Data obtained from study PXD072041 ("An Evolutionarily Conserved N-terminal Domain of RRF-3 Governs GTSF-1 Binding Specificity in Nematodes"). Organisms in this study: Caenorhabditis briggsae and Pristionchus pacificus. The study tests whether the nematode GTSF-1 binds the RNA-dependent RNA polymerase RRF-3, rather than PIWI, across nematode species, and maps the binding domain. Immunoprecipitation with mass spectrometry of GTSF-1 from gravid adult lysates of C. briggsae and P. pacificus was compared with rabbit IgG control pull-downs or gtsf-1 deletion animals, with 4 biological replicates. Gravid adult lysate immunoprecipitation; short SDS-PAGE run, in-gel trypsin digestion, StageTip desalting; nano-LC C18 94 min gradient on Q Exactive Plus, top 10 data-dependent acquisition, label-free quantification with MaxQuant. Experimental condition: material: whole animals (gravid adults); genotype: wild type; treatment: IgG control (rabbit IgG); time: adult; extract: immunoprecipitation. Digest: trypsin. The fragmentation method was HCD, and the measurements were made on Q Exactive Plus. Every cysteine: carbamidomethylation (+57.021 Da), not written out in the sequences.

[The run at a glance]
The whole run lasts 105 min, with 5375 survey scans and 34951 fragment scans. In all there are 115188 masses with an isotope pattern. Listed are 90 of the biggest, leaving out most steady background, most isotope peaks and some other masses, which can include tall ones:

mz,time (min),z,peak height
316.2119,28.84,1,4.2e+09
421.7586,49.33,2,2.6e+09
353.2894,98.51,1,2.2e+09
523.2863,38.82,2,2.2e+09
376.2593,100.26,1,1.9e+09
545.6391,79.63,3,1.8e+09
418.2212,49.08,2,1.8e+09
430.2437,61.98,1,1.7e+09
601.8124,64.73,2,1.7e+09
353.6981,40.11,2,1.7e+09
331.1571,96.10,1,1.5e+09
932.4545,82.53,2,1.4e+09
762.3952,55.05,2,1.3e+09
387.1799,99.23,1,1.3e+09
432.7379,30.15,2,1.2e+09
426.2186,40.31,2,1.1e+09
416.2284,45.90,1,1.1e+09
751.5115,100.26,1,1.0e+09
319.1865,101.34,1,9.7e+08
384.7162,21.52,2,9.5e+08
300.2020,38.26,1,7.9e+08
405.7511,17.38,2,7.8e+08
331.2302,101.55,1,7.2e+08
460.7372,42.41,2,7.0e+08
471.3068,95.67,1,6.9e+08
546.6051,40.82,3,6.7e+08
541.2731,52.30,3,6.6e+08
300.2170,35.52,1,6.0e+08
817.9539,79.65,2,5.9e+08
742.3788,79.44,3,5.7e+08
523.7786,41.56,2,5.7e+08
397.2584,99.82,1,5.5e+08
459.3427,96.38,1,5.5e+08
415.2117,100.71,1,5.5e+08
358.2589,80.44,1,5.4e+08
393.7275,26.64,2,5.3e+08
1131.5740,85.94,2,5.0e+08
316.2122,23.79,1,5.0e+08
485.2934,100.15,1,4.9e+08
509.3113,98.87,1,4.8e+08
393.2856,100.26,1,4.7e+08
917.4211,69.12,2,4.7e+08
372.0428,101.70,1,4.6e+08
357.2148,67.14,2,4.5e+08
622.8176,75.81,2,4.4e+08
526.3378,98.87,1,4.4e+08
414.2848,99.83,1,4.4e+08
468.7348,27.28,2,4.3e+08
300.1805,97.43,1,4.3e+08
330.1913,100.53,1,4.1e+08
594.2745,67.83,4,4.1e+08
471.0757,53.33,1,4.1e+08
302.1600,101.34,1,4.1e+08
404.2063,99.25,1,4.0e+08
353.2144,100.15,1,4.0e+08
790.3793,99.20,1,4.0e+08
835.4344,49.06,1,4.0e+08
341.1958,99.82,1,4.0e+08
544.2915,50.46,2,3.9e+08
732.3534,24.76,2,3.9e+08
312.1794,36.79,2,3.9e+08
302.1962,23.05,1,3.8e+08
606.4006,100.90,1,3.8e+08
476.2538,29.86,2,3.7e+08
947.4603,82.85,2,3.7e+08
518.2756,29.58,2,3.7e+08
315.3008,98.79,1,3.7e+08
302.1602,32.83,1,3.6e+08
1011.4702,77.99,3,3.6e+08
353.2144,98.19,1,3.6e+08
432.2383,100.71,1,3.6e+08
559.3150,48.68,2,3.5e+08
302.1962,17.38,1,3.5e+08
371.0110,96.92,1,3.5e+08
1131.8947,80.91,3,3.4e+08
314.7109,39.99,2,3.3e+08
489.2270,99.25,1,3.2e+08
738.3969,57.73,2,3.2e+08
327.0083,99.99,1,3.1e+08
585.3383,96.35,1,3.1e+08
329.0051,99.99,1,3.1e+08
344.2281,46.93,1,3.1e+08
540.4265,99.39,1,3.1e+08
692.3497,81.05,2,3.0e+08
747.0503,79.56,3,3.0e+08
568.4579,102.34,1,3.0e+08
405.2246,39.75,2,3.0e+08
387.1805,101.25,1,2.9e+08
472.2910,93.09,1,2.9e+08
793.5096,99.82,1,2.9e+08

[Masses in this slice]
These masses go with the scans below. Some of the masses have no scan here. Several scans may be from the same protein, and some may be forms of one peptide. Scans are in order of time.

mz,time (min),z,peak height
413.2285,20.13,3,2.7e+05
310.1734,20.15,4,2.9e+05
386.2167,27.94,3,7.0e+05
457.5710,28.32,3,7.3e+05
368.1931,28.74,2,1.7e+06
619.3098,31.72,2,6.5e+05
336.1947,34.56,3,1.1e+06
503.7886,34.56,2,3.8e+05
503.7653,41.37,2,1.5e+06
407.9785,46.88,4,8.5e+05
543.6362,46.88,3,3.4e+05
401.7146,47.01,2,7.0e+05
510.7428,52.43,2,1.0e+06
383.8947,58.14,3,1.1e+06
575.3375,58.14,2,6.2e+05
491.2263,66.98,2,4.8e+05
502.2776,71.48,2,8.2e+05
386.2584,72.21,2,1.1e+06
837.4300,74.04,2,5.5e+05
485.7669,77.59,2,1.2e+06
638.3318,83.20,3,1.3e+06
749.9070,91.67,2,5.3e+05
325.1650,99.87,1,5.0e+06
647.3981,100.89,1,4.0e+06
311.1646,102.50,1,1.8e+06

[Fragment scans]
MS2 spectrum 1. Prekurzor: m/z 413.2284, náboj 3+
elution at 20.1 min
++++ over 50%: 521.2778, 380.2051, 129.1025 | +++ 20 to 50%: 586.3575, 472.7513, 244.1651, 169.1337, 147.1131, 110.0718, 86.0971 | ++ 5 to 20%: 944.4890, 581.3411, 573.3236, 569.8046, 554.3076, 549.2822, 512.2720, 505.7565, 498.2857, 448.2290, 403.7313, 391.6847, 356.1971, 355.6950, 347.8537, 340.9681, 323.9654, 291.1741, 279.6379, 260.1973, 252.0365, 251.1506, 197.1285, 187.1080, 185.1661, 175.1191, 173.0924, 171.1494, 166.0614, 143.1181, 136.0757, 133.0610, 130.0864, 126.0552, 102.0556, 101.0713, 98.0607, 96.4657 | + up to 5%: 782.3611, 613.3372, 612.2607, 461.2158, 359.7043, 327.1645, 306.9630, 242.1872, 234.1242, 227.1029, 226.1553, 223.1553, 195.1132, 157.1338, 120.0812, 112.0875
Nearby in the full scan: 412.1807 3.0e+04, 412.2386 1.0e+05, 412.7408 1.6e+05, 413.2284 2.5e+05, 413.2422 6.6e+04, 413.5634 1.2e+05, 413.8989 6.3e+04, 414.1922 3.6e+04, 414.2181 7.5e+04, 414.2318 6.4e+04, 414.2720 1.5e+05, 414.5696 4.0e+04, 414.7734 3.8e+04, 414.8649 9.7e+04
Peak assignments: 86.0971: L/I immonium, 102.0556: E immonium, 110.0718: H immonium, 129.1025: y1-H2O, 130.0864: y1-NH3, 147.1131: y1, 169.1337: a2, 195.1132: int PP, 197.1285: b2, 223.1553: int HL-CO, 227.1029: int PE, 242.1872: y2-H2O, 251.1506: int HL, 260.1973: y2, 291.1741: y5++, 347.8537: y9+++, 359.7043: y6++, 380.2051: y10+++, 461.2158: int PPEH, 472.7513: y8++, 512.2720: y9-H2O++, 521.2778: y9++, 569.8046: y10++, 581.3411: y5, 944.4890: y8
Match: VPPPEHPSHLK
How sure: confident

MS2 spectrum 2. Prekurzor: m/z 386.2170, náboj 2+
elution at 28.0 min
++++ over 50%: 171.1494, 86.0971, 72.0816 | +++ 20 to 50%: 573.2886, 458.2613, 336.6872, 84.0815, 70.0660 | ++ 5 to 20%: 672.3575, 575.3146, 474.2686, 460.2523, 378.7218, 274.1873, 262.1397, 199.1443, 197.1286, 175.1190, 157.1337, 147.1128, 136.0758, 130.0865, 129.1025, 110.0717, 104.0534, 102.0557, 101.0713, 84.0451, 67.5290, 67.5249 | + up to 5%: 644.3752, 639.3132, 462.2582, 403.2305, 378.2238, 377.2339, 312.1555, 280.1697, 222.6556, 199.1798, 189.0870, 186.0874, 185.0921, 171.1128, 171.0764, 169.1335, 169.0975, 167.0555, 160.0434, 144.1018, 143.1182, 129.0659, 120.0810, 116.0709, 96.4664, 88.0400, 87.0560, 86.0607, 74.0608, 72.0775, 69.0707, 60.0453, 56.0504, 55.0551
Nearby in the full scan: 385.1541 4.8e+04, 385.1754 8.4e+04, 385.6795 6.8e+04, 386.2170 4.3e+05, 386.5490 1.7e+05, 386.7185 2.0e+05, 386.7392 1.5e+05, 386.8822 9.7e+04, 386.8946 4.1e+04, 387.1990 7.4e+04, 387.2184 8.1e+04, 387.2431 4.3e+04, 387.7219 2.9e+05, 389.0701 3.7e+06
Peak assignments: 70.0660: P immonium, 72.0816: V immonium, 84.0815: K-NH3 immonium, 88.0400: D immonium, 129.1025: y1-H2O, 130.0865: y1-NH3, 147.1128: y1, 169.1335: int PV-CO, 171.1494: a2, 197.1286: int PV, 199.1443: b2, 262.1397: y2, 312.1555: int VDP, 458.2613: y4, 573.2886: y5, 672.3575: y6
Match: VVDPVDK
How sure: probable

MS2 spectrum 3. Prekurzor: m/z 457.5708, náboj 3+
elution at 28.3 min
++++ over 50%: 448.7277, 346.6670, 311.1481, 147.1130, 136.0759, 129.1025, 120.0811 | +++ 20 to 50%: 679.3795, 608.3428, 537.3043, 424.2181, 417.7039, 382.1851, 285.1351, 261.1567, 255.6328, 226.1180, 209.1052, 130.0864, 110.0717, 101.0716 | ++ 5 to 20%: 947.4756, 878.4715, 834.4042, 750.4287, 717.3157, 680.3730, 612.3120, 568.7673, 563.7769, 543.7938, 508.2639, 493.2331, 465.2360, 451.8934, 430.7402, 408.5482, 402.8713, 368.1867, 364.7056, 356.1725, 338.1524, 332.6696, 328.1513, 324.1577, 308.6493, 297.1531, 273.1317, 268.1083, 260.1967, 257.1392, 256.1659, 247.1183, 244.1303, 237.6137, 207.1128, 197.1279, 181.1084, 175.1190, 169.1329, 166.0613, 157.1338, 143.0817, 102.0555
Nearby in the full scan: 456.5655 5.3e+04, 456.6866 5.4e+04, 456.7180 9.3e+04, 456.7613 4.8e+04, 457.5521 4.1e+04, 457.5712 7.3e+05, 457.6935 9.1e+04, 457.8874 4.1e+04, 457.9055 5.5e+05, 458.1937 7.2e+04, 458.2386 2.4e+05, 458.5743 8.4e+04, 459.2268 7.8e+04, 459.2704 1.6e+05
Peak assignments: 101.0716: Q immonium, 110.0717: H immonium, 120.0811: F immonium, 129.1025: y1-H2O, 130.0864: y1-NH3, 136.0759: Y immonium, 143.0817: int AA, 147.1130: y1, 181.1084: int HA-CO, 209.1052: int HA, 244.1303: y2-NH3, 247.1183: b4++, 256.1659: int AAL, 257.1392: a2, 261.1567: y2, 285.1351: b2, 311.1481: b5++, 338.1524: b6-NH3++, 346.6670: b6++, 356.1725: b3, 382.1851: b7++, 408.5482: y11+++, 417.7039: b8++, 424.2181: y3, 451.8934: p-NH3+++, 465.2360: b9-H2O++, 493.2331: b4, 508.2639: y9++, 537.3043: y4, 543.7938: y10++, 608.3428: y5, 612.3120: y11++, 679.3795: y6, 750.4287: y7, 834.4042: b8, 878.4715: y8, 947.4756: b9
Match: FHAHQAAALYNK
How sure: confident

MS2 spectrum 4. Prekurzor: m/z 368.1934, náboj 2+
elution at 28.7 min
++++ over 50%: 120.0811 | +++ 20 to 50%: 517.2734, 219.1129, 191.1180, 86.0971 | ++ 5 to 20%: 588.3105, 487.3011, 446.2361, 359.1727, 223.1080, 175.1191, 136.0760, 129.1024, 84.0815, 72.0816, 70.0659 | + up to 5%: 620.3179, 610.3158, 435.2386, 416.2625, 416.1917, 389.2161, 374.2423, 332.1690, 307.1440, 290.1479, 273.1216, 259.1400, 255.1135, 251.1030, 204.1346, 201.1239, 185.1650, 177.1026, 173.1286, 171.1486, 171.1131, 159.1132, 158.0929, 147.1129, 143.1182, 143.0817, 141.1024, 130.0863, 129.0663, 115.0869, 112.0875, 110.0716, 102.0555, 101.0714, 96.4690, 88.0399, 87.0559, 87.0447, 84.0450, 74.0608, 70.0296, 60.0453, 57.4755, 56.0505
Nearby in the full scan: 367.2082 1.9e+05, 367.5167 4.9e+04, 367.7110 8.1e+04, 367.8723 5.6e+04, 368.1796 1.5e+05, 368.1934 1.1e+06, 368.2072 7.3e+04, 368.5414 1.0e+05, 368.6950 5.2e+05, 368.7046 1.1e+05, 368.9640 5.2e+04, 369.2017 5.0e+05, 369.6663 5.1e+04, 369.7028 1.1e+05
Peak assignments: 72.0816: V immonium, 88.0399: D immonium, 101.0714: int AG-CO, 112.0875: R-NH3 immonium, 115.0869: int AA-CO, 120.0811: F immonium, 129.0663: int AG, 143.0817: int AA, 158.0929: y1-NH3, 175.1191: y1, 191.1180: a2, 219.1129: b2, 259.1400: y5++, 273.1216: y2-NH3, 290.1479: b3, 389.2161: y3, 446.2361: b5, 517.2734: y5, 588.3105: y6
Match: FAAGVDR
How sure: confident

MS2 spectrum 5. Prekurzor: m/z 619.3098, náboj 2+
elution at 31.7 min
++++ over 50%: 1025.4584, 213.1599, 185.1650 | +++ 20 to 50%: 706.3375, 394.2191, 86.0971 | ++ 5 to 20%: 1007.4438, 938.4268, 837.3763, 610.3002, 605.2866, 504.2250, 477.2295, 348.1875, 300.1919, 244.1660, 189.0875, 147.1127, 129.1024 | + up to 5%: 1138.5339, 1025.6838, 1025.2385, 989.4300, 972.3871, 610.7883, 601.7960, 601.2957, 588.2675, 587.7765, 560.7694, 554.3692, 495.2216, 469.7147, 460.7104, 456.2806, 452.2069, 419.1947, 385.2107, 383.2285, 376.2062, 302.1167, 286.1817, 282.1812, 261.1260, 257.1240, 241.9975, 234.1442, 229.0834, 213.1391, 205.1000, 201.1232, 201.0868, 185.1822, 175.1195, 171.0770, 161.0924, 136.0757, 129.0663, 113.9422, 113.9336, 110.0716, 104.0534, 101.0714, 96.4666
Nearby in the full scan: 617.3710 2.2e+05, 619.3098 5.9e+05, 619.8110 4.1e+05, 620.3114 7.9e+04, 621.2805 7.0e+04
Peak assignments: 86.0971: L/I immonium, 101.0714: Q immonium, 104.0534: M immonium, 129.1024: y1-H2O, 147.1127: y1, 161.0924: int ST-CO, 171.0770: int ST-H2O, 185.1650: a2, 189.0875: int ST, 201.1232: int LS, 213.1599: b2, 234.1442: y2, 282.1812: b3-H2O, 300.1919: b3, 348.1875: y3, 383.2285: b4-H2O, 419.1947: y7++, 460.7104: y8-H2O++, 469.7147: y8++, 477.2295: y4, 504.2250: y9-H2O++, 560.7694: y10-H2O++, 588.2675: y5-NH3, 605.2866: y5, 610.3002: p-H2O++, 610.7883: p-NH3++, 706.3375: y6, 837.3763: y7, 938.4268: y8, 1007.4438: y9-H2O, 1025.4584: y9, 1138.5339: y10
Match: VLSTMTQENSK
How sure: confident

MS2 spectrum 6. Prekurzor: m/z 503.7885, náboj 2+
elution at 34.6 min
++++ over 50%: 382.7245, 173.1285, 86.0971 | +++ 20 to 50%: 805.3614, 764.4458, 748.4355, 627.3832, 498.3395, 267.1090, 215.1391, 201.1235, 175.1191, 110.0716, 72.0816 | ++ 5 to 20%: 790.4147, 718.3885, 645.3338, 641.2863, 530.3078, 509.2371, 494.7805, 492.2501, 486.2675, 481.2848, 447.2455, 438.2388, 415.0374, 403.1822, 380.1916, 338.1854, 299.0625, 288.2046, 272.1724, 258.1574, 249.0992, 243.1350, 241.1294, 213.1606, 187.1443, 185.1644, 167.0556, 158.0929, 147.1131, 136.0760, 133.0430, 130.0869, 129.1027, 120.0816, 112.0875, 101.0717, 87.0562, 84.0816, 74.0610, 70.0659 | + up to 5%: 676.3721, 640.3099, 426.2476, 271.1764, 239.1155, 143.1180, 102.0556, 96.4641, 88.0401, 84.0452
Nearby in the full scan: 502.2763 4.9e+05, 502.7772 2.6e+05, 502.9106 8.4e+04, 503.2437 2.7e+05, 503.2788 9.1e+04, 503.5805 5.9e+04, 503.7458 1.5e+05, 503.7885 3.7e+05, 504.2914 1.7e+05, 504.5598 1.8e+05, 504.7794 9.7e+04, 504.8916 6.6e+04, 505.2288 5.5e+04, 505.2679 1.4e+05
Peak assignments: 70.0659: P immonium, 84.0452: E-H2O immonium, 86.0971: L/I immonium, 102.0556: E immonium, 110.0716: H immonium, 112.0875: R-NH3 immonium, 158.0929: y1-NH3, 175.1191: y1, 215.1391: a2, 239.1155: int EH-CO, 243.1350: b2, 249.0992: int EH-H2O, 267.1090: int EH, 271.1764: y2-NH3, 288.2046: y2, 380.1916: b3, 382.7245: y6++, 438.2388: y7-H2O++, 447.2455: y7++, 494.7805: p-H2O++, 498.3395: y4, 509.2371: b4, 627.3832: y5, 764.4458: y6
Match: IEHEPIIR
How sure: confident

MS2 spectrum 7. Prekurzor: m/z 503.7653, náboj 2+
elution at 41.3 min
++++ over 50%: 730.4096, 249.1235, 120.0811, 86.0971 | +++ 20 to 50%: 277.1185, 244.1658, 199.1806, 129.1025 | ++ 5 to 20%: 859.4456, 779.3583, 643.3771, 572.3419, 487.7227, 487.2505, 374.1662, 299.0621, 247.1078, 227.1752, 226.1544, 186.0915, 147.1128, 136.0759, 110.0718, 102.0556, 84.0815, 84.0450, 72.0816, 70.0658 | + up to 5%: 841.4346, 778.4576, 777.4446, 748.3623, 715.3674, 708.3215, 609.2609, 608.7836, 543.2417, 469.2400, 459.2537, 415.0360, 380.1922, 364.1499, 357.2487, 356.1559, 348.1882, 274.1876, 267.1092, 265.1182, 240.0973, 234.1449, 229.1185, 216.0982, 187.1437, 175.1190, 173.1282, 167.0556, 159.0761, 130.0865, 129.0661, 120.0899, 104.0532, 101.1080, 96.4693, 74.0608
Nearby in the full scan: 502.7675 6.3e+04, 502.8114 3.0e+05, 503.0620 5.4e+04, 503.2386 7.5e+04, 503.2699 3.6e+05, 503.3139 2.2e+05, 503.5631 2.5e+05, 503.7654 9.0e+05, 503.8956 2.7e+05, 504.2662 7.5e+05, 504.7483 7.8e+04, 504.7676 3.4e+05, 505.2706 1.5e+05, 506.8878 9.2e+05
Peak assignments: 70.0658: P immonium, 84.0450: E-H2O immonium, 84.0815: K-NH3 immonium, 86.0971: L/I immonium, 101.1080: K immonium, 102.0556: E immonium, 120.0811: F immonium, 129.1025: y1-H2O, 130.0865: y1-NH3, 147.1128: y1, 159.0761: int SA, 216.0982: int SQ, 226.1544: y2-H2O, 244.1658: y2, 249.1235: a2, 277.1185: b2, 357.2487: y3, 364.1499: b3, 374.1662: int SASQ, 572.3419: y5, 643.3771: y6, 730.4096: y7, 841.4346: y8-H2O, 859.4456: y8
Match: FESASQIPK
How sure: confident

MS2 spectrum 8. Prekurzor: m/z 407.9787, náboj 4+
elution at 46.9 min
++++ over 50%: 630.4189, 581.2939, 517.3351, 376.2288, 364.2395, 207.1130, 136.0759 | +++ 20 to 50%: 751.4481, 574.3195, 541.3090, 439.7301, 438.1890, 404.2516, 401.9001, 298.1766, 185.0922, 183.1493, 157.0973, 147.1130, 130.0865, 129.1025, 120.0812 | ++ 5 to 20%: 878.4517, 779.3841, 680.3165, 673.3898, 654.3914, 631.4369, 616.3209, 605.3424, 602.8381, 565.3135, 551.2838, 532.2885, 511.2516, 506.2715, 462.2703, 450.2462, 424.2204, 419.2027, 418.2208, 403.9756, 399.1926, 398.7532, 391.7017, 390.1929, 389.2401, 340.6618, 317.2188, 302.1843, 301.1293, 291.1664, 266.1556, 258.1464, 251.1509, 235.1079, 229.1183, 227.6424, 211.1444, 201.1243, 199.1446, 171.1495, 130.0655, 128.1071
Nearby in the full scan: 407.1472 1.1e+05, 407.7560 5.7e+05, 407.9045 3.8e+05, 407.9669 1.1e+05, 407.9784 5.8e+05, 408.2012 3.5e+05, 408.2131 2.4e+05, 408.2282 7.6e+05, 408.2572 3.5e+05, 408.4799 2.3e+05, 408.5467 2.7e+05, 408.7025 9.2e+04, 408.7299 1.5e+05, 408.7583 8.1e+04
Peak assignments: 129.1025: y1-H2O, 130.0865: y1-NH3, 136.0759: Y immonium, 147.1130: y1, 227.6424: y4++, 251.1509: y7+++, 298.1766: int PLS, 301.1293: b2, 317.2188: y3, 340.6618: b5++, 376.2288: y7++, 390.1929: b6++, 438.1890: b3, 439.7301: b7++, 506.2715: int PLSHA, 541.3090: y5, 605.3424: int PLSHAV, 654.3914: y6, 680.3165: b5, 751.4481: y7, 779.3841: b6, 878.4517: b7
Match: YHHIEVVPLSHAVK
How sure: confident

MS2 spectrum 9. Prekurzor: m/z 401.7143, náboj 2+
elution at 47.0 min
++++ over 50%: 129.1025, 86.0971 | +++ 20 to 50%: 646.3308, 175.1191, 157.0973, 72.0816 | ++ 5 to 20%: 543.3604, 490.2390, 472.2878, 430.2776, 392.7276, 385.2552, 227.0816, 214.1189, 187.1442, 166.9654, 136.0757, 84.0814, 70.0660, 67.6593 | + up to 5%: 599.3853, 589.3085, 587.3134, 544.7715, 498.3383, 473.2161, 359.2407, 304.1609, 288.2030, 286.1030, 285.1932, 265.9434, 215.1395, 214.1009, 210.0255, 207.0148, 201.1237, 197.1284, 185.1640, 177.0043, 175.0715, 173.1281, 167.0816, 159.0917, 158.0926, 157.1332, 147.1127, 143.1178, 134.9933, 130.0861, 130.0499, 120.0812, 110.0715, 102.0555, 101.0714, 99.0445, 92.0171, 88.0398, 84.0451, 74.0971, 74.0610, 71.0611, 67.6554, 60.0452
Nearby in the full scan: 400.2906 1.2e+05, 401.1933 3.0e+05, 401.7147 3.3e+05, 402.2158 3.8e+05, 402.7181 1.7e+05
Peak assignments: 72.0816: V immonium, 84.0451: E-H2O immonium, 102.0555: E immonium, 129.1025: a2, 157.0973: b2, 158.0926: y1-NH3, 159.0917: W immonium, 175.1191: y1, 214.1189: b3, 304.1609: y2, 473.2161: y3-NH3, 490.2390: y3, 589.3085: y4, 646.3308: y5
Match: GVGVWER
How sure: likely

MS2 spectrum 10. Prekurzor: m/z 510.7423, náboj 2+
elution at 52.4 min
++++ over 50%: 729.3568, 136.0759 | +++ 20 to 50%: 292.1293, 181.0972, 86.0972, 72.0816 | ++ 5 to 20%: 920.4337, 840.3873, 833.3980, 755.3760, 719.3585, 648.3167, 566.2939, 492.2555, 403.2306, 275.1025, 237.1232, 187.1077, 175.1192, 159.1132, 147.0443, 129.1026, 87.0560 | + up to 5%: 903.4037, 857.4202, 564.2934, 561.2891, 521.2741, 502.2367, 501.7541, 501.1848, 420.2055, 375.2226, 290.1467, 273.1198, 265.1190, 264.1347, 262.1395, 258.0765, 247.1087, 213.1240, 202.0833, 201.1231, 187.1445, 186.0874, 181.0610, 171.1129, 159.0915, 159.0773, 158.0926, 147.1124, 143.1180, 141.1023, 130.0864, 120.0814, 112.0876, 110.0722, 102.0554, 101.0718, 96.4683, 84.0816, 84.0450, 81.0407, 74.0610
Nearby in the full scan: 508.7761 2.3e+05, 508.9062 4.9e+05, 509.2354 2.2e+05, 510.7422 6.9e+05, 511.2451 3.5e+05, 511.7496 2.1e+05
Peak assignments: 84.0450: Q-NH3 immonium, 86.0972: L/I immonium, 101.0718: Q immonium, 112.0876: R-NH3 immonium, 136.0759: Y immonium, 158.0926: y1-NH3, 175.1192: y1, 264.1347: a2, 273.1198: y2-NH3, 275.1025: b2-NH3, 290.1467: y2, 292.1293: b2, 403.2306: y3, 420.2055: y6-H2O++, 566.2939: y4, 729.3568: y5, 840.3873: y6-NH3, 857.4202: y6
Match: YQYYLDR
How sure: confident

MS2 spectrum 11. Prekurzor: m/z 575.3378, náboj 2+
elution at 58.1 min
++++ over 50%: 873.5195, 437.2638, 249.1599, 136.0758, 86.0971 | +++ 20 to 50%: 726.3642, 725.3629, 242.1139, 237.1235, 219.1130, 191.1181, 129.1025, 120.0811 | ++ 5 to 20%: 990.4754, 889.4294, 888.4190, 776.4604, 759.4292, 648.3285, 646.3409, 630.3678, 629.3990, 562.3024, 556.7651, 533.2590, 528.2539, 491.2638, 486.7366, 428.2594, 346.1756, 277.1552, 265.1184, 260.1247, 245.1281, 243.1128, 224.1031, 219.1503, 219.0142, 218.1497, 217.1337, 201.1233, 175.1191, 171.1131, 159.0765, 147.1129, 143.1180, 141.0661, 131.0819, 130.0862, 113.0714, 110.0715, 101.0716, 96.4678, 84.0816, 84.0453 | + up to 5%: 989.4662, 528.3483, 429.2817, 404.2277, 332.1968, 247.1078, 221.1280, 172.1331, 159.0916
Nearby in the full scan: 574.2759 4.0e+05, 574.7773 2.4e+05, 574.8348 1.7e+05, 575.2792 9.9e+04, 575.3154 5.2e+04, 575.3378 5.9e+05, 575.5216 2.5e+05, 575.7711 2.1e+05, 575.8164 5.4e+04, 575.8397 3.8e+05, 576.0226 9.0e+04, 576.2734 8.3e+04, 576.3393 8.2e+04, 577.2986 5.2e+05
Peak assignments: 84.0816: K-NH3 immonium, 86.0971: L/I immonium, 120.0811: F immonium, 129.1025: y1-H2O, 130.0862: y1-NH3, 136.0758: Y immonium, 147.1129: y1, 201.1233: int TV, 217.1337: int PF-CO, 245.1281: int PF, 249.1599: a2, 277.1552: b2, 346.1756: int PFT, 428.2594: y8-H2O++, 429.2817: y4, 437.2638: y8++, 528.3483: y5, 629.3990: y6, 776.4604: y7, 873.5195: y8
Match: YIPFTVGKPK
How sure: confident

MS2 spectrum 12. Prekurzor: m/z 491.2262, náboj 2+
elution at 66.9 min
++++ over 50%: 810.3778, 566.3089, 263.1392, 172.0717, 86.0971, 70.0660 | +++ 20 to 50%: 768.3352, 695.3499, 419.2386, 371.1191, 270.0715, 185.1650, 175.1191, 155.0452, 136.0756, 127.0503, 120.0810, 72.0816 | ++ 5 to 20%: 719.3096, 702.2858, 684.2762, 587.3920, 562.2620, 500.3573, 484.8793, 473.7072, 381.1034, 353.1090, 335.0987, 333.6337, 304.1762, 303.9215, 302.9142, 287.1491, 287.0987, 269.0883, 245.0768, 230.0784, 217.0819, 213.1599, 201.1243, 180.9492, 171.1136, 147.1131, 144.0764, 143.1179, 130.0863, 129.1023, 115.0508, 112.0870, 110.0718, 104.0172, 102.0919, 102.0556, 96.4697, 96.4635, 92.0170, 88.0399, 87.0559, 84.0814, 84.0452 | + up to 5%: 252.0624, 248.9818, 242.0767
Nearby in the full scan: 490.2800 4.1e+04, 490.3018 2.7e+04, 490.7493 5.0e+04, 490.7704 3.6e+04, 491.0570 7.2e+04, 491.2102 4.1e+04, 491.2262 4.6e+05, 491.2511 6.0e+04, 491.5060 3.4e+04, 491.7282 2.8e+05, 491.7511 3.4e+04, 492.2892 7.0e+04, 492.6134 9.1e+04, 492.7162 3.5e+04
Peak assignments: 70.0660: P immonium, 84.0452: E-H2O immonium, 87.0559: N immonium, 88.0399: D immonium, 102.0556: E immonium, 112.0870: R-NH3 immonium, 120.0810: F immonium, 144.0764: a2, 155.0452: b2-NH3, 172.0717: b2, 217.0819: int DE-CO, 230.0784: int ND, 245.0768: int DE, 263.1392: y2, 269.0883: b3-H2O, 270.0715: b3-NH3, 287.0987: b3, 304.1762: int FR, 419.2386: y3, 566.3089: y4, 695.3499: y5, 702.2858: b6-NH3, 719.3096: b6, 810.3778: y6
Match: GNDEFRPF
How sure: confident

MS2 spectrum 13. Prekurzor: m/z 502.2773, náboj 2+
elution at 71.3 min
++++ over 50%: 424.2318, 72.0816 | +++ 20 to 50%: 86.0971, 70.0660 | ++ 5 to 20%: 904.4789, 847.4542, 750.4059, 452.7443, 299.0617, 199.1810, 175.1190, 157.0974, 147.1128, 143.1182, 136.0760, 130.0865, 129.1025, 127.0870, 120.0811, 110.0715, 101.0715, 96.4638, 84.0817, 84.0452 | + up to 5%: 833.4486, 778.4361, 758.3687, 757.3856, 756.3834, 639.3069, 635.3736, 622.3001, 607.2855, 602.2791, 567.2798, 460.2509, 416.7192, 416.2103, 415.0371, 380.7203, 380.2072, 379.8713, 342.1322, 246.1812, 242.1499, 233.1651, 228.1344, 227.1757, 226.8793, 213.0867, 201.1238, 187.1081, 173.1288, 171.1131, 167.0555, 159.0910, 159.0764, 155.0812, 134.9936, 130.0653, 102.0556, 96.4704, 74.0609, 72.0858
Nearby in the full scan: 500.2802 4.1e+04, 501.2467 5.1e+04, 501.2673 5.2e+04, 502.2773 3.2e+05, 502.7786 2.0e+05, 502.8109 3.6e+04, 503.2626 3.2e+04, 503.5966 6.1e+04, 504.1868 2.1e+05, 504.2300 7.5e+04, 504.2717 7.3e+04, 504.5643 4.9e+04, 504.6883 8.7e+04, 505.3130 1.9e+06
Peak assignments: 70.0660: P immonium, 72.0816: V immonium, 84.0452: E-H2O immonium, 84.0817: K-NH3 immonium, 86.0971: L/I immonium, 102.0556: E immonium, 120.0811: F immonium, 127.0870: int GP-CO, 129.1025: a2, 130.0865: y1-NH3, 147.1128: y1, 155.0812: int GP, 157.0974: b2, 213.0867: int PD, 246.1812: y2, 342.1322: int PDE, 424.2318: y7++, 452.7443: y8++, 602.2791: int PDEFL, 635.3736: y5, 750.4059: y6, 758.3687: b7, 847.4542: y7, 904.4789: y8
Match: VGPDEFLVK
How sure: confident

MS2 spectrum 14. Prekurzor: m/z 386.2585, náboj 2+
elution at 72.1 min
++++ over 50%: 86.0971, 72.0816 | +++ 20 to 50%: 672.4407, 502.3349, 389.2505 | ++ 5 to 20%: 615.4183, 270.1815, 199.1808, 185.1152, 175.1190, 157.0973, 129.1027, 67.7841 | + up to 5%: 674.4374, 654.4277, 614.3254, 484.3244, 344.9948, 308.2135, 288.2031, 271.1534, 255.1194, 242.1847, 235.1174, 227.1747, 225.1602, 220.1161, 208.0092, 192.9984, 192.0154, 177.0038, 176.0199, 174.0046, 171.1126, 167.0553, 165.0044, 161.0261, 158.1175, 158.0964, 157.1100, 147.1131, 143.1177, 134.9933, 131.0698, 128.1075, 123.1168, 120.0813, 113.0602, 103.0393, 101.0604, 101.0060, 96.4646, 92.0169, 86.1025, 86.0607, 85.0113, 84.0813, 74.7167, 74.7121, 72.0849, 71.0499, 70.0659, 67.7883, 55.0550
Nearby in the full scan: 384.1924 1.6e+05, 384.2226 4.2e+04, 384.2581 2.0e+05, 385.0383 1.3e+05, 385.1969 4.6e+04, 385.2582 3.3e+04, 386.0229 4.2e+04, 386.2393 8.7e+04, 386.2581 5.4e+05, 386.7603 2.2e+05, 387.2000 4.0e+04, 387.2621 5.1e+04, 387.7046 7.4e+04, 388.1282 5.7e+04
Peak assignments: 72.0816: V immonium, 86.0971: L/I immonium, 129.1027: a2, 143.1177: int GL-CO, 157.0973: b2, 157.1100: y1-H2O, 171.1126: int GL, 175.1190: y1, 199.1808: int LL-CO, 227.1747: int LL, 242.1847: a3, 270.1815: b3, 288.2031: y2, 308.2135: y5++, 389.2505: y3, 484.3244: y4-H2O, 502.3349: y4, 615.4183: y5, 654.4277: y6-H2O, 672.4407: y6
Match: VGLLTLR
How sure: confident

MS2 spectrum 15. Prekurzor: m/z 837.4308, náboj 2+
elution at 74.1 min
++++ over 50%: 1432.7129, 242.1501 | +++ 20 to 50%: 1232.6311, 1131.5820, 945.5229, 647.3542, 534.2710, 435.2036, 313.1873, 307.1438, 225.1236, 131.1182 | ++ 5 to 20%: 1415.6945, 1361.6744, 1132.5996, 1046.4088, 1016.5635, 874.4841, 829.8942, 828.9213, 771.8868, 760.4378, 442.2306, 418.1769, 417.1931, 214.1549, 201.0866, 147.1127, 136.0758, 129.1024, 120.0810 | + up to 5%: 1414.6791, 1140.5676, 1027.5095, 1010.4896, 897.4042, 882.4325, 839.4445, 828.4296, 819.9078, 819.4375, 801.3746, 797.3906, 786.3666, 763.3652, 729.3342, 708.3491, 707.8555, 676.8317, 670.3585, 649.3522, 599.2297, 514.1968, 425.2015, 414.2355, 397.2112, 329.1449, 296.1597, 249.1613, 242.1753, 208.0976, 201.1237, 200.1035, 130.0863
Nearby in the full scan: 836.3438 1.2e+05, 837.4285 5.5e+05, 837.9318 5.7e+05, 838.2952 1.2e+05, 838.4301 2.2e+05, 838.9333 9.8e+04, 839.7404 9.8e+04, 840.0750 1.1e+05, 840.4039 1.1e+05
Peak assignments: 129.1024: y1-H2O, 130.0863: y1-NH3, 147.1127: y1, 200.1035: int QA, 201.0866: int AE, 214.1549: a2, 225.1236: b2-NH3, 242.1501: b2, 296.1597: b3-NH3, 307.1438: y2, 313.1873: b3, 329.1449: int QAE, 414.2355: a4, 417.1931: y3-H2O, 418.1769: y3-NH3, 425.2015: b4-NH3, 435.2036: y3, 442.2306: b4, 534.2710: y4, 647.3542: y5, 707.8555: y13-H2O++, 708.3491: y13-NH3++, 729.3342: b7, 760.4378: y6, 771.8868: y14-H2O++, 828.4296: p-H2O++, 828.9213: p-NH3++, 874.4841: y7, 897.4042: b9-NH3, 945.5229: y8, 1010.4896: b10-NH3, 1016.5635: y9, 1027.5095: b10, 1131.5820: y10, 1232.6311: y11, 1361.6744: y12, 1415.6945: y13-NH3, 1432.7129: y13
Match: LQAETDAANLIVQCK
How sure: confident

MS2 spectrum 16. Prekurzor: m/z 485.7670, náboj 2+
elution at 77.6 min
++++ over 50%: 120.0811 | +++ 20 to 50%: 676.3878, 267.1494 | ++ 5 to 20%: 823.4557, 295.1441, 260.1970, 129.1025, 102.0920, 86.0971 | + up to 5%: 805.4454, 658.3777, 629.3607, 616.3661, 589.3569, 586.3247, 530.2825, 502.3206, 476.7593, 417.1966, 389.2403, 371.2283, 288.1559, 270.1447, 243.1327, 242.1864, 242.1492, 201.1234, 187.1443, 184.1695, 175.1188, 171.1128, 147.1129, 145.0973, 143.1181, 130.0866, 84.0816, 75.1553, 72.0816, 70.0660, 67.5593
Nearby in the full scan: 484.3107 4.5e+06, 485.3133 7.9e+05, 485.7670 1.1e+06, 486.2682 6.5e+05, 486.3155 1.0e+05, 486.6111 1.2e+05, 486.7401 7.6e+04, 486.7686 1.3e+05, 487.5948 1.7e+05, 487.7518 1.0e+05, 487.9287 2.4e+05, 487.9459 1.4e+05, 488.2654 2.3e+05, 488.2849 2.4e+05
Peak assignments: 84.0816: K-NH3 immonium, 86.0971: L/I immonium, 120.0811: F immonium, 129.1025: y1-H2O, 130.0866: y1-NH3, 147.1129: y1, 201.1234: int SL, 242.1864: y2-H2O, 243.1327: int LE, 260.1970: y2, 267.1494: a2, 270.1447: int SSL-H2O, 288.1559: int SSL, 295.1441: b2, 371.2283: y3-H2O, 389.2403: y3, 417.1966: int SSLE, 476.7593: p-H2O++, 502.3206: y4, 589.3569: y5, 658.3777: y6-H2O, 676.3878: y6, 805.4454: y7-H2O, 823.4557: y7
Match: FFSSLELK
How sure: confident

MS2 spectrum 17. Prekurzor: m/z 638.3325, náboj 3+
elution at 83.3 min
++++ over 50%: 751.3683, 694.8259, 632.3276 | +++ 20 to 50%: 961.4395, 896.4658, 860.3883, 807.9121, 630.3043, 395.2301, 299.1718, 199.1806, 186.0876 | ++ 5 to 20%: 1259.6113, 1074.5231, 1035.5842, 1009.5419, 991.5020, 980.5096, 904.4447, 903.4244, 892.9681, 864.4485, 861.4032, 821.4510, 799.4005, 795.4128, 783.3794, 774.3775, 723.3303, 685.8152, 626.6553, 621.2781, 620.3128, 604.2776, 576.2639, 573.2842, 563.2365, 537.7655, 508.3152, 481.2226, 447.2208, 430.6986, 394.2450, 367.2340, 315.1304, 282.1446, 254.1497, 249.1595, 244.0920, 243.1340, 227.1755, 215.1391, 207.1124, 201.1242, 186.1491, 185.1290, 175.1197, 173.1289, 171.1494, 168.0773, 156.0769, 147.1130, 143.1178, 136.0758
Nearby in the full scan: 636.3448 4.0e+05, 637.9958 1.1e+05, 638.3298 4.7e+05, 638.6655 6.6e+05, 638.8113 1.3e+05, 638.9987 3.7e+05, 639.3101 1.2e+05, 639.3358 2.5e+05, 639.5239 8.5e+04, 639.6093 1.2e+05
Peak assignments: 147.1130: y1, 168.0773: b2-H2O, 185.1290: int AL, 186.0876: b2, 199.1806: int IL-CO, 215.1391: int LT, 227.1755: int IL, 243.1340: int LE, 244.0920: int EN, 282.1446: b3-NH3, 299.1718: b3, 315.1304: int ENA, 394.2450: b4-H2O, 395.2301: b4-NH3, 430.6986: y7++, 447.2208: y4, 481.2226: y8++, 508.3152: b5-NH3, 537.7655: y9++, 573.2842: y10++, 576.2639: y5, 630.3043: y11++, 632.3276: p-H2O+++, 685.8152: y12-H2O++, 694.8259: y12++, 723.3303: y6, 751.3683: y13++, 799.4005: y14-NH3++, 807.9121: y14++, 821.4510: b8-H2O, 860.3883: y7, 864.4485: y15++, 892.9681: y16++, 961.4395: y8, 1035.5842: b10-H2O, 1074.5231: y9, 1259.6113: y11
Match: QGILLENALTHFEGNEK
How sure: confident

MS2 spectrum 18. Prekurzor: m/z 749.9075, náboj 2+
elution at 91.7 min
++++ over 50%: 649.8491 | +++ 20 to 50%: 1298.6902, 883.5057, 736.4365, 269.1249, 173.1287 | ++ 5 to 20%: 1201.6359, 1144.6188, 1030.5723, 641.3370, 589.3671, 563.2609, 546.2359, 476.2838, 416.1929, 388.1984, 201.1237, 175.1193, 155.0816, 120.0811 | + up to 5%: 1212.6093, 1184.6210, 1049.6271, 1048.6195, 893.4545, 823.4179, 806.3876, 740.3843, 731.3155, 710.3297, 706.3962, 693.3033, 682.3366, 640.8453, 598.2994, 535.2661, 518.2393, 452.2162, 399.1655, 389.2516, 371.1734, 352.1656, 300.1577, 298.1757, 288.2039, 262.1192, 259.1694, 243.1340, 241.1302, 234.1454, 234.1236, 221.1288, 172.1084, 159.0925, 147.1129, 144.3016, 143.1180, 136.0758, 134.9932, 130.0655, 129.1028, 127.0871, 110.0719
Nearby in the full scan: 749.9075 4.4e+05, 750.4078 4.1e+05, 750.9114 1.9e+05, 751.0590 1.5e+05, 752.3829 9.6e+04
Peak assignments: 120.0811: F immonium, 127.0871: int PG-CO, 155.0816: int PG, 173.1287: a2, 175.1193: y1, 201.1237: b2, 234.1236: int NF-CO, 262.1192: int NF, 269.1249: int PGN, 288.2039: y2, 298.1757: b3, 389.2516: y3, 416.1929: int PGNF, 452.2162: b5-NH3, 476.2838: y4, 563.2609: int PGNFF, 589.3671: y5, 598.2994: b6-H2O, 640.8453: y11-H2O++, 641.3370: y11-NH3++, 649.8491: y11++, 706.3962: y12++, 710.3297: int PGNFFF, 736.4365: y6, 883.5057: y7, 1030.5723: y8, 1144.6188: y9, 1184.6210: y10-NH3, 1201.6359: y10, 1298.6902: y11
Match: SLPGNFFFISTLR
How sure: confident

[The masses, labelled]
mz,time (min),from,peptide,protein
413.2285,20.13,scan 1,VPPPEHPSHLK,Uncharacterized protein (A0A2A6B5T2)
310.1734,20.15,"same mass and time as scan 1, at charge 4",VPPPEHPSHLK,Uncharacterized protein (A0A2A6B5T2)
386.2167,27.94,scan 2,VVDPVDK,Uncharacterized protein (A0A2A6B5T2)
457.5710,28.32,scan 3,FHAHQAAALYNK,Uncharacterized protein (A0A8R1V287)
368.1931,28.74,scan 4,FAAGVDR,Uncharacterized protein (A0A2A6B5T2)
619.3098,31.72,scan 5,VLSTMTQENSK,26S proteasome non-ATPase regulatory subunit 4 (A0A8R1UGN5)
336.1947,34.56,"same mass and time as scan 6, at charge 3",IEHEPIIR,Uncharacterized protein (A0A2A6B5T2)
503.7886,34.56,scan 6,IEHEPIIR,Uncharacterized protein (A0A2A6B5T2)
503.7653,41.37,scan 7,FESASQIPK,Uncharacterized protein (A0A2A6B5T2)
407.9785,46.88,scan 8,YHHIEVVPLSHAVK,Uncharacterized protein (A0A8R1V287)
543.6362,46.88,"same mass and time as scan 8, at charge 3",YHHIEVVPLSHAVK,Uncharacterized protein (A0A8R1V287)
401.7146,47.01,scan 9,GVGVWER (uncertain),"Uncharacterized protein (A0A2A6B5T2), if the peptide is right"
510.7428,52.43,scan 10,YQYYLDR,Rer-1 (A0A2A6CCE8)
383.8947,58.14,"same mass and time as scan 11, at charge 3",YIPFTVGKPK,Rer-1 (A0A2A6CCE8)
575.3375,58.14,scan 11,YIPFTVGKPK,Rer-1 (A0A2A6CCE8)
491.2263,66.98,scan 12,GNDEFRPF,Rer-1 (A0A2A6CCE8)
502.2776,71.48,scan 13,VGPDEFLVK,Uncharacterized protein (A0A8R1V287)
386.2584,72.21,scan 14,VGLLTLR,Uncharacterized protein (A0A2A6B5T2)
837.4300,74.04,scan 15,LQAETDAANLIVQCK,26S proteasome non-ATPase regulatory subunit 4 (A0A8R1UGN5)
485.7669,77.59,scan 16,FFSSLELK,Rer-1 (A0A2A6CCE8)
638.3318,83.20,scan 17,QGILLENALTHFEGNEK,Uncharacterized protein (A0A8R1V287)
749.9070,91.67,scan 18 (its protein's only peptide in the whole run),SLPGNFFFISTLR,Rsu-1 (A0A2A6BPW5) (rests on one peptide)
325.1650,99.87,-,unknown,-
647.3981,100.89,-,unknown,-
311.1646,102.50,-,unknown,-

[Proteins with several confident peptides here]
- Scans 1, 2, 4, 6, 7 and 14: 6 peptides of Uncharacterized protein (WBGene00271966, A0A2A6B5T2, Pristionchus pacificus). These scans cover residues 23-29, 60-68, 92-99, 112-118, 186-196 and 296-302 of its 315 residues. Scan 9 may belong here too.
- Scans 3, 8, 13 and 17: 4 peptides of Uncharacterized protein (WBGene00304314, A0A8R1V287, Pristionchus pacificus). These scans cover residues 113-129, 162-170, 242-253 and 259-272 of its 278 residues.
- Scans 5 and 15: 2 peptides of 26S proteasome non-ATPase regulatory subunit 4 (WBGene00117311, A0A8R1UGN5, Pristionchus pacificus). These scans cover residues 26-40 and 60-70 of its 343 residues.
- Scans 10, 11, 12 and 16: 4 peptides of Rer-1 (WBGene00105582, A0A2A6CCE8, Pristionchus pacificus). These scans cover residues 150-164, 234-241 and 303-312 of its 325 residues.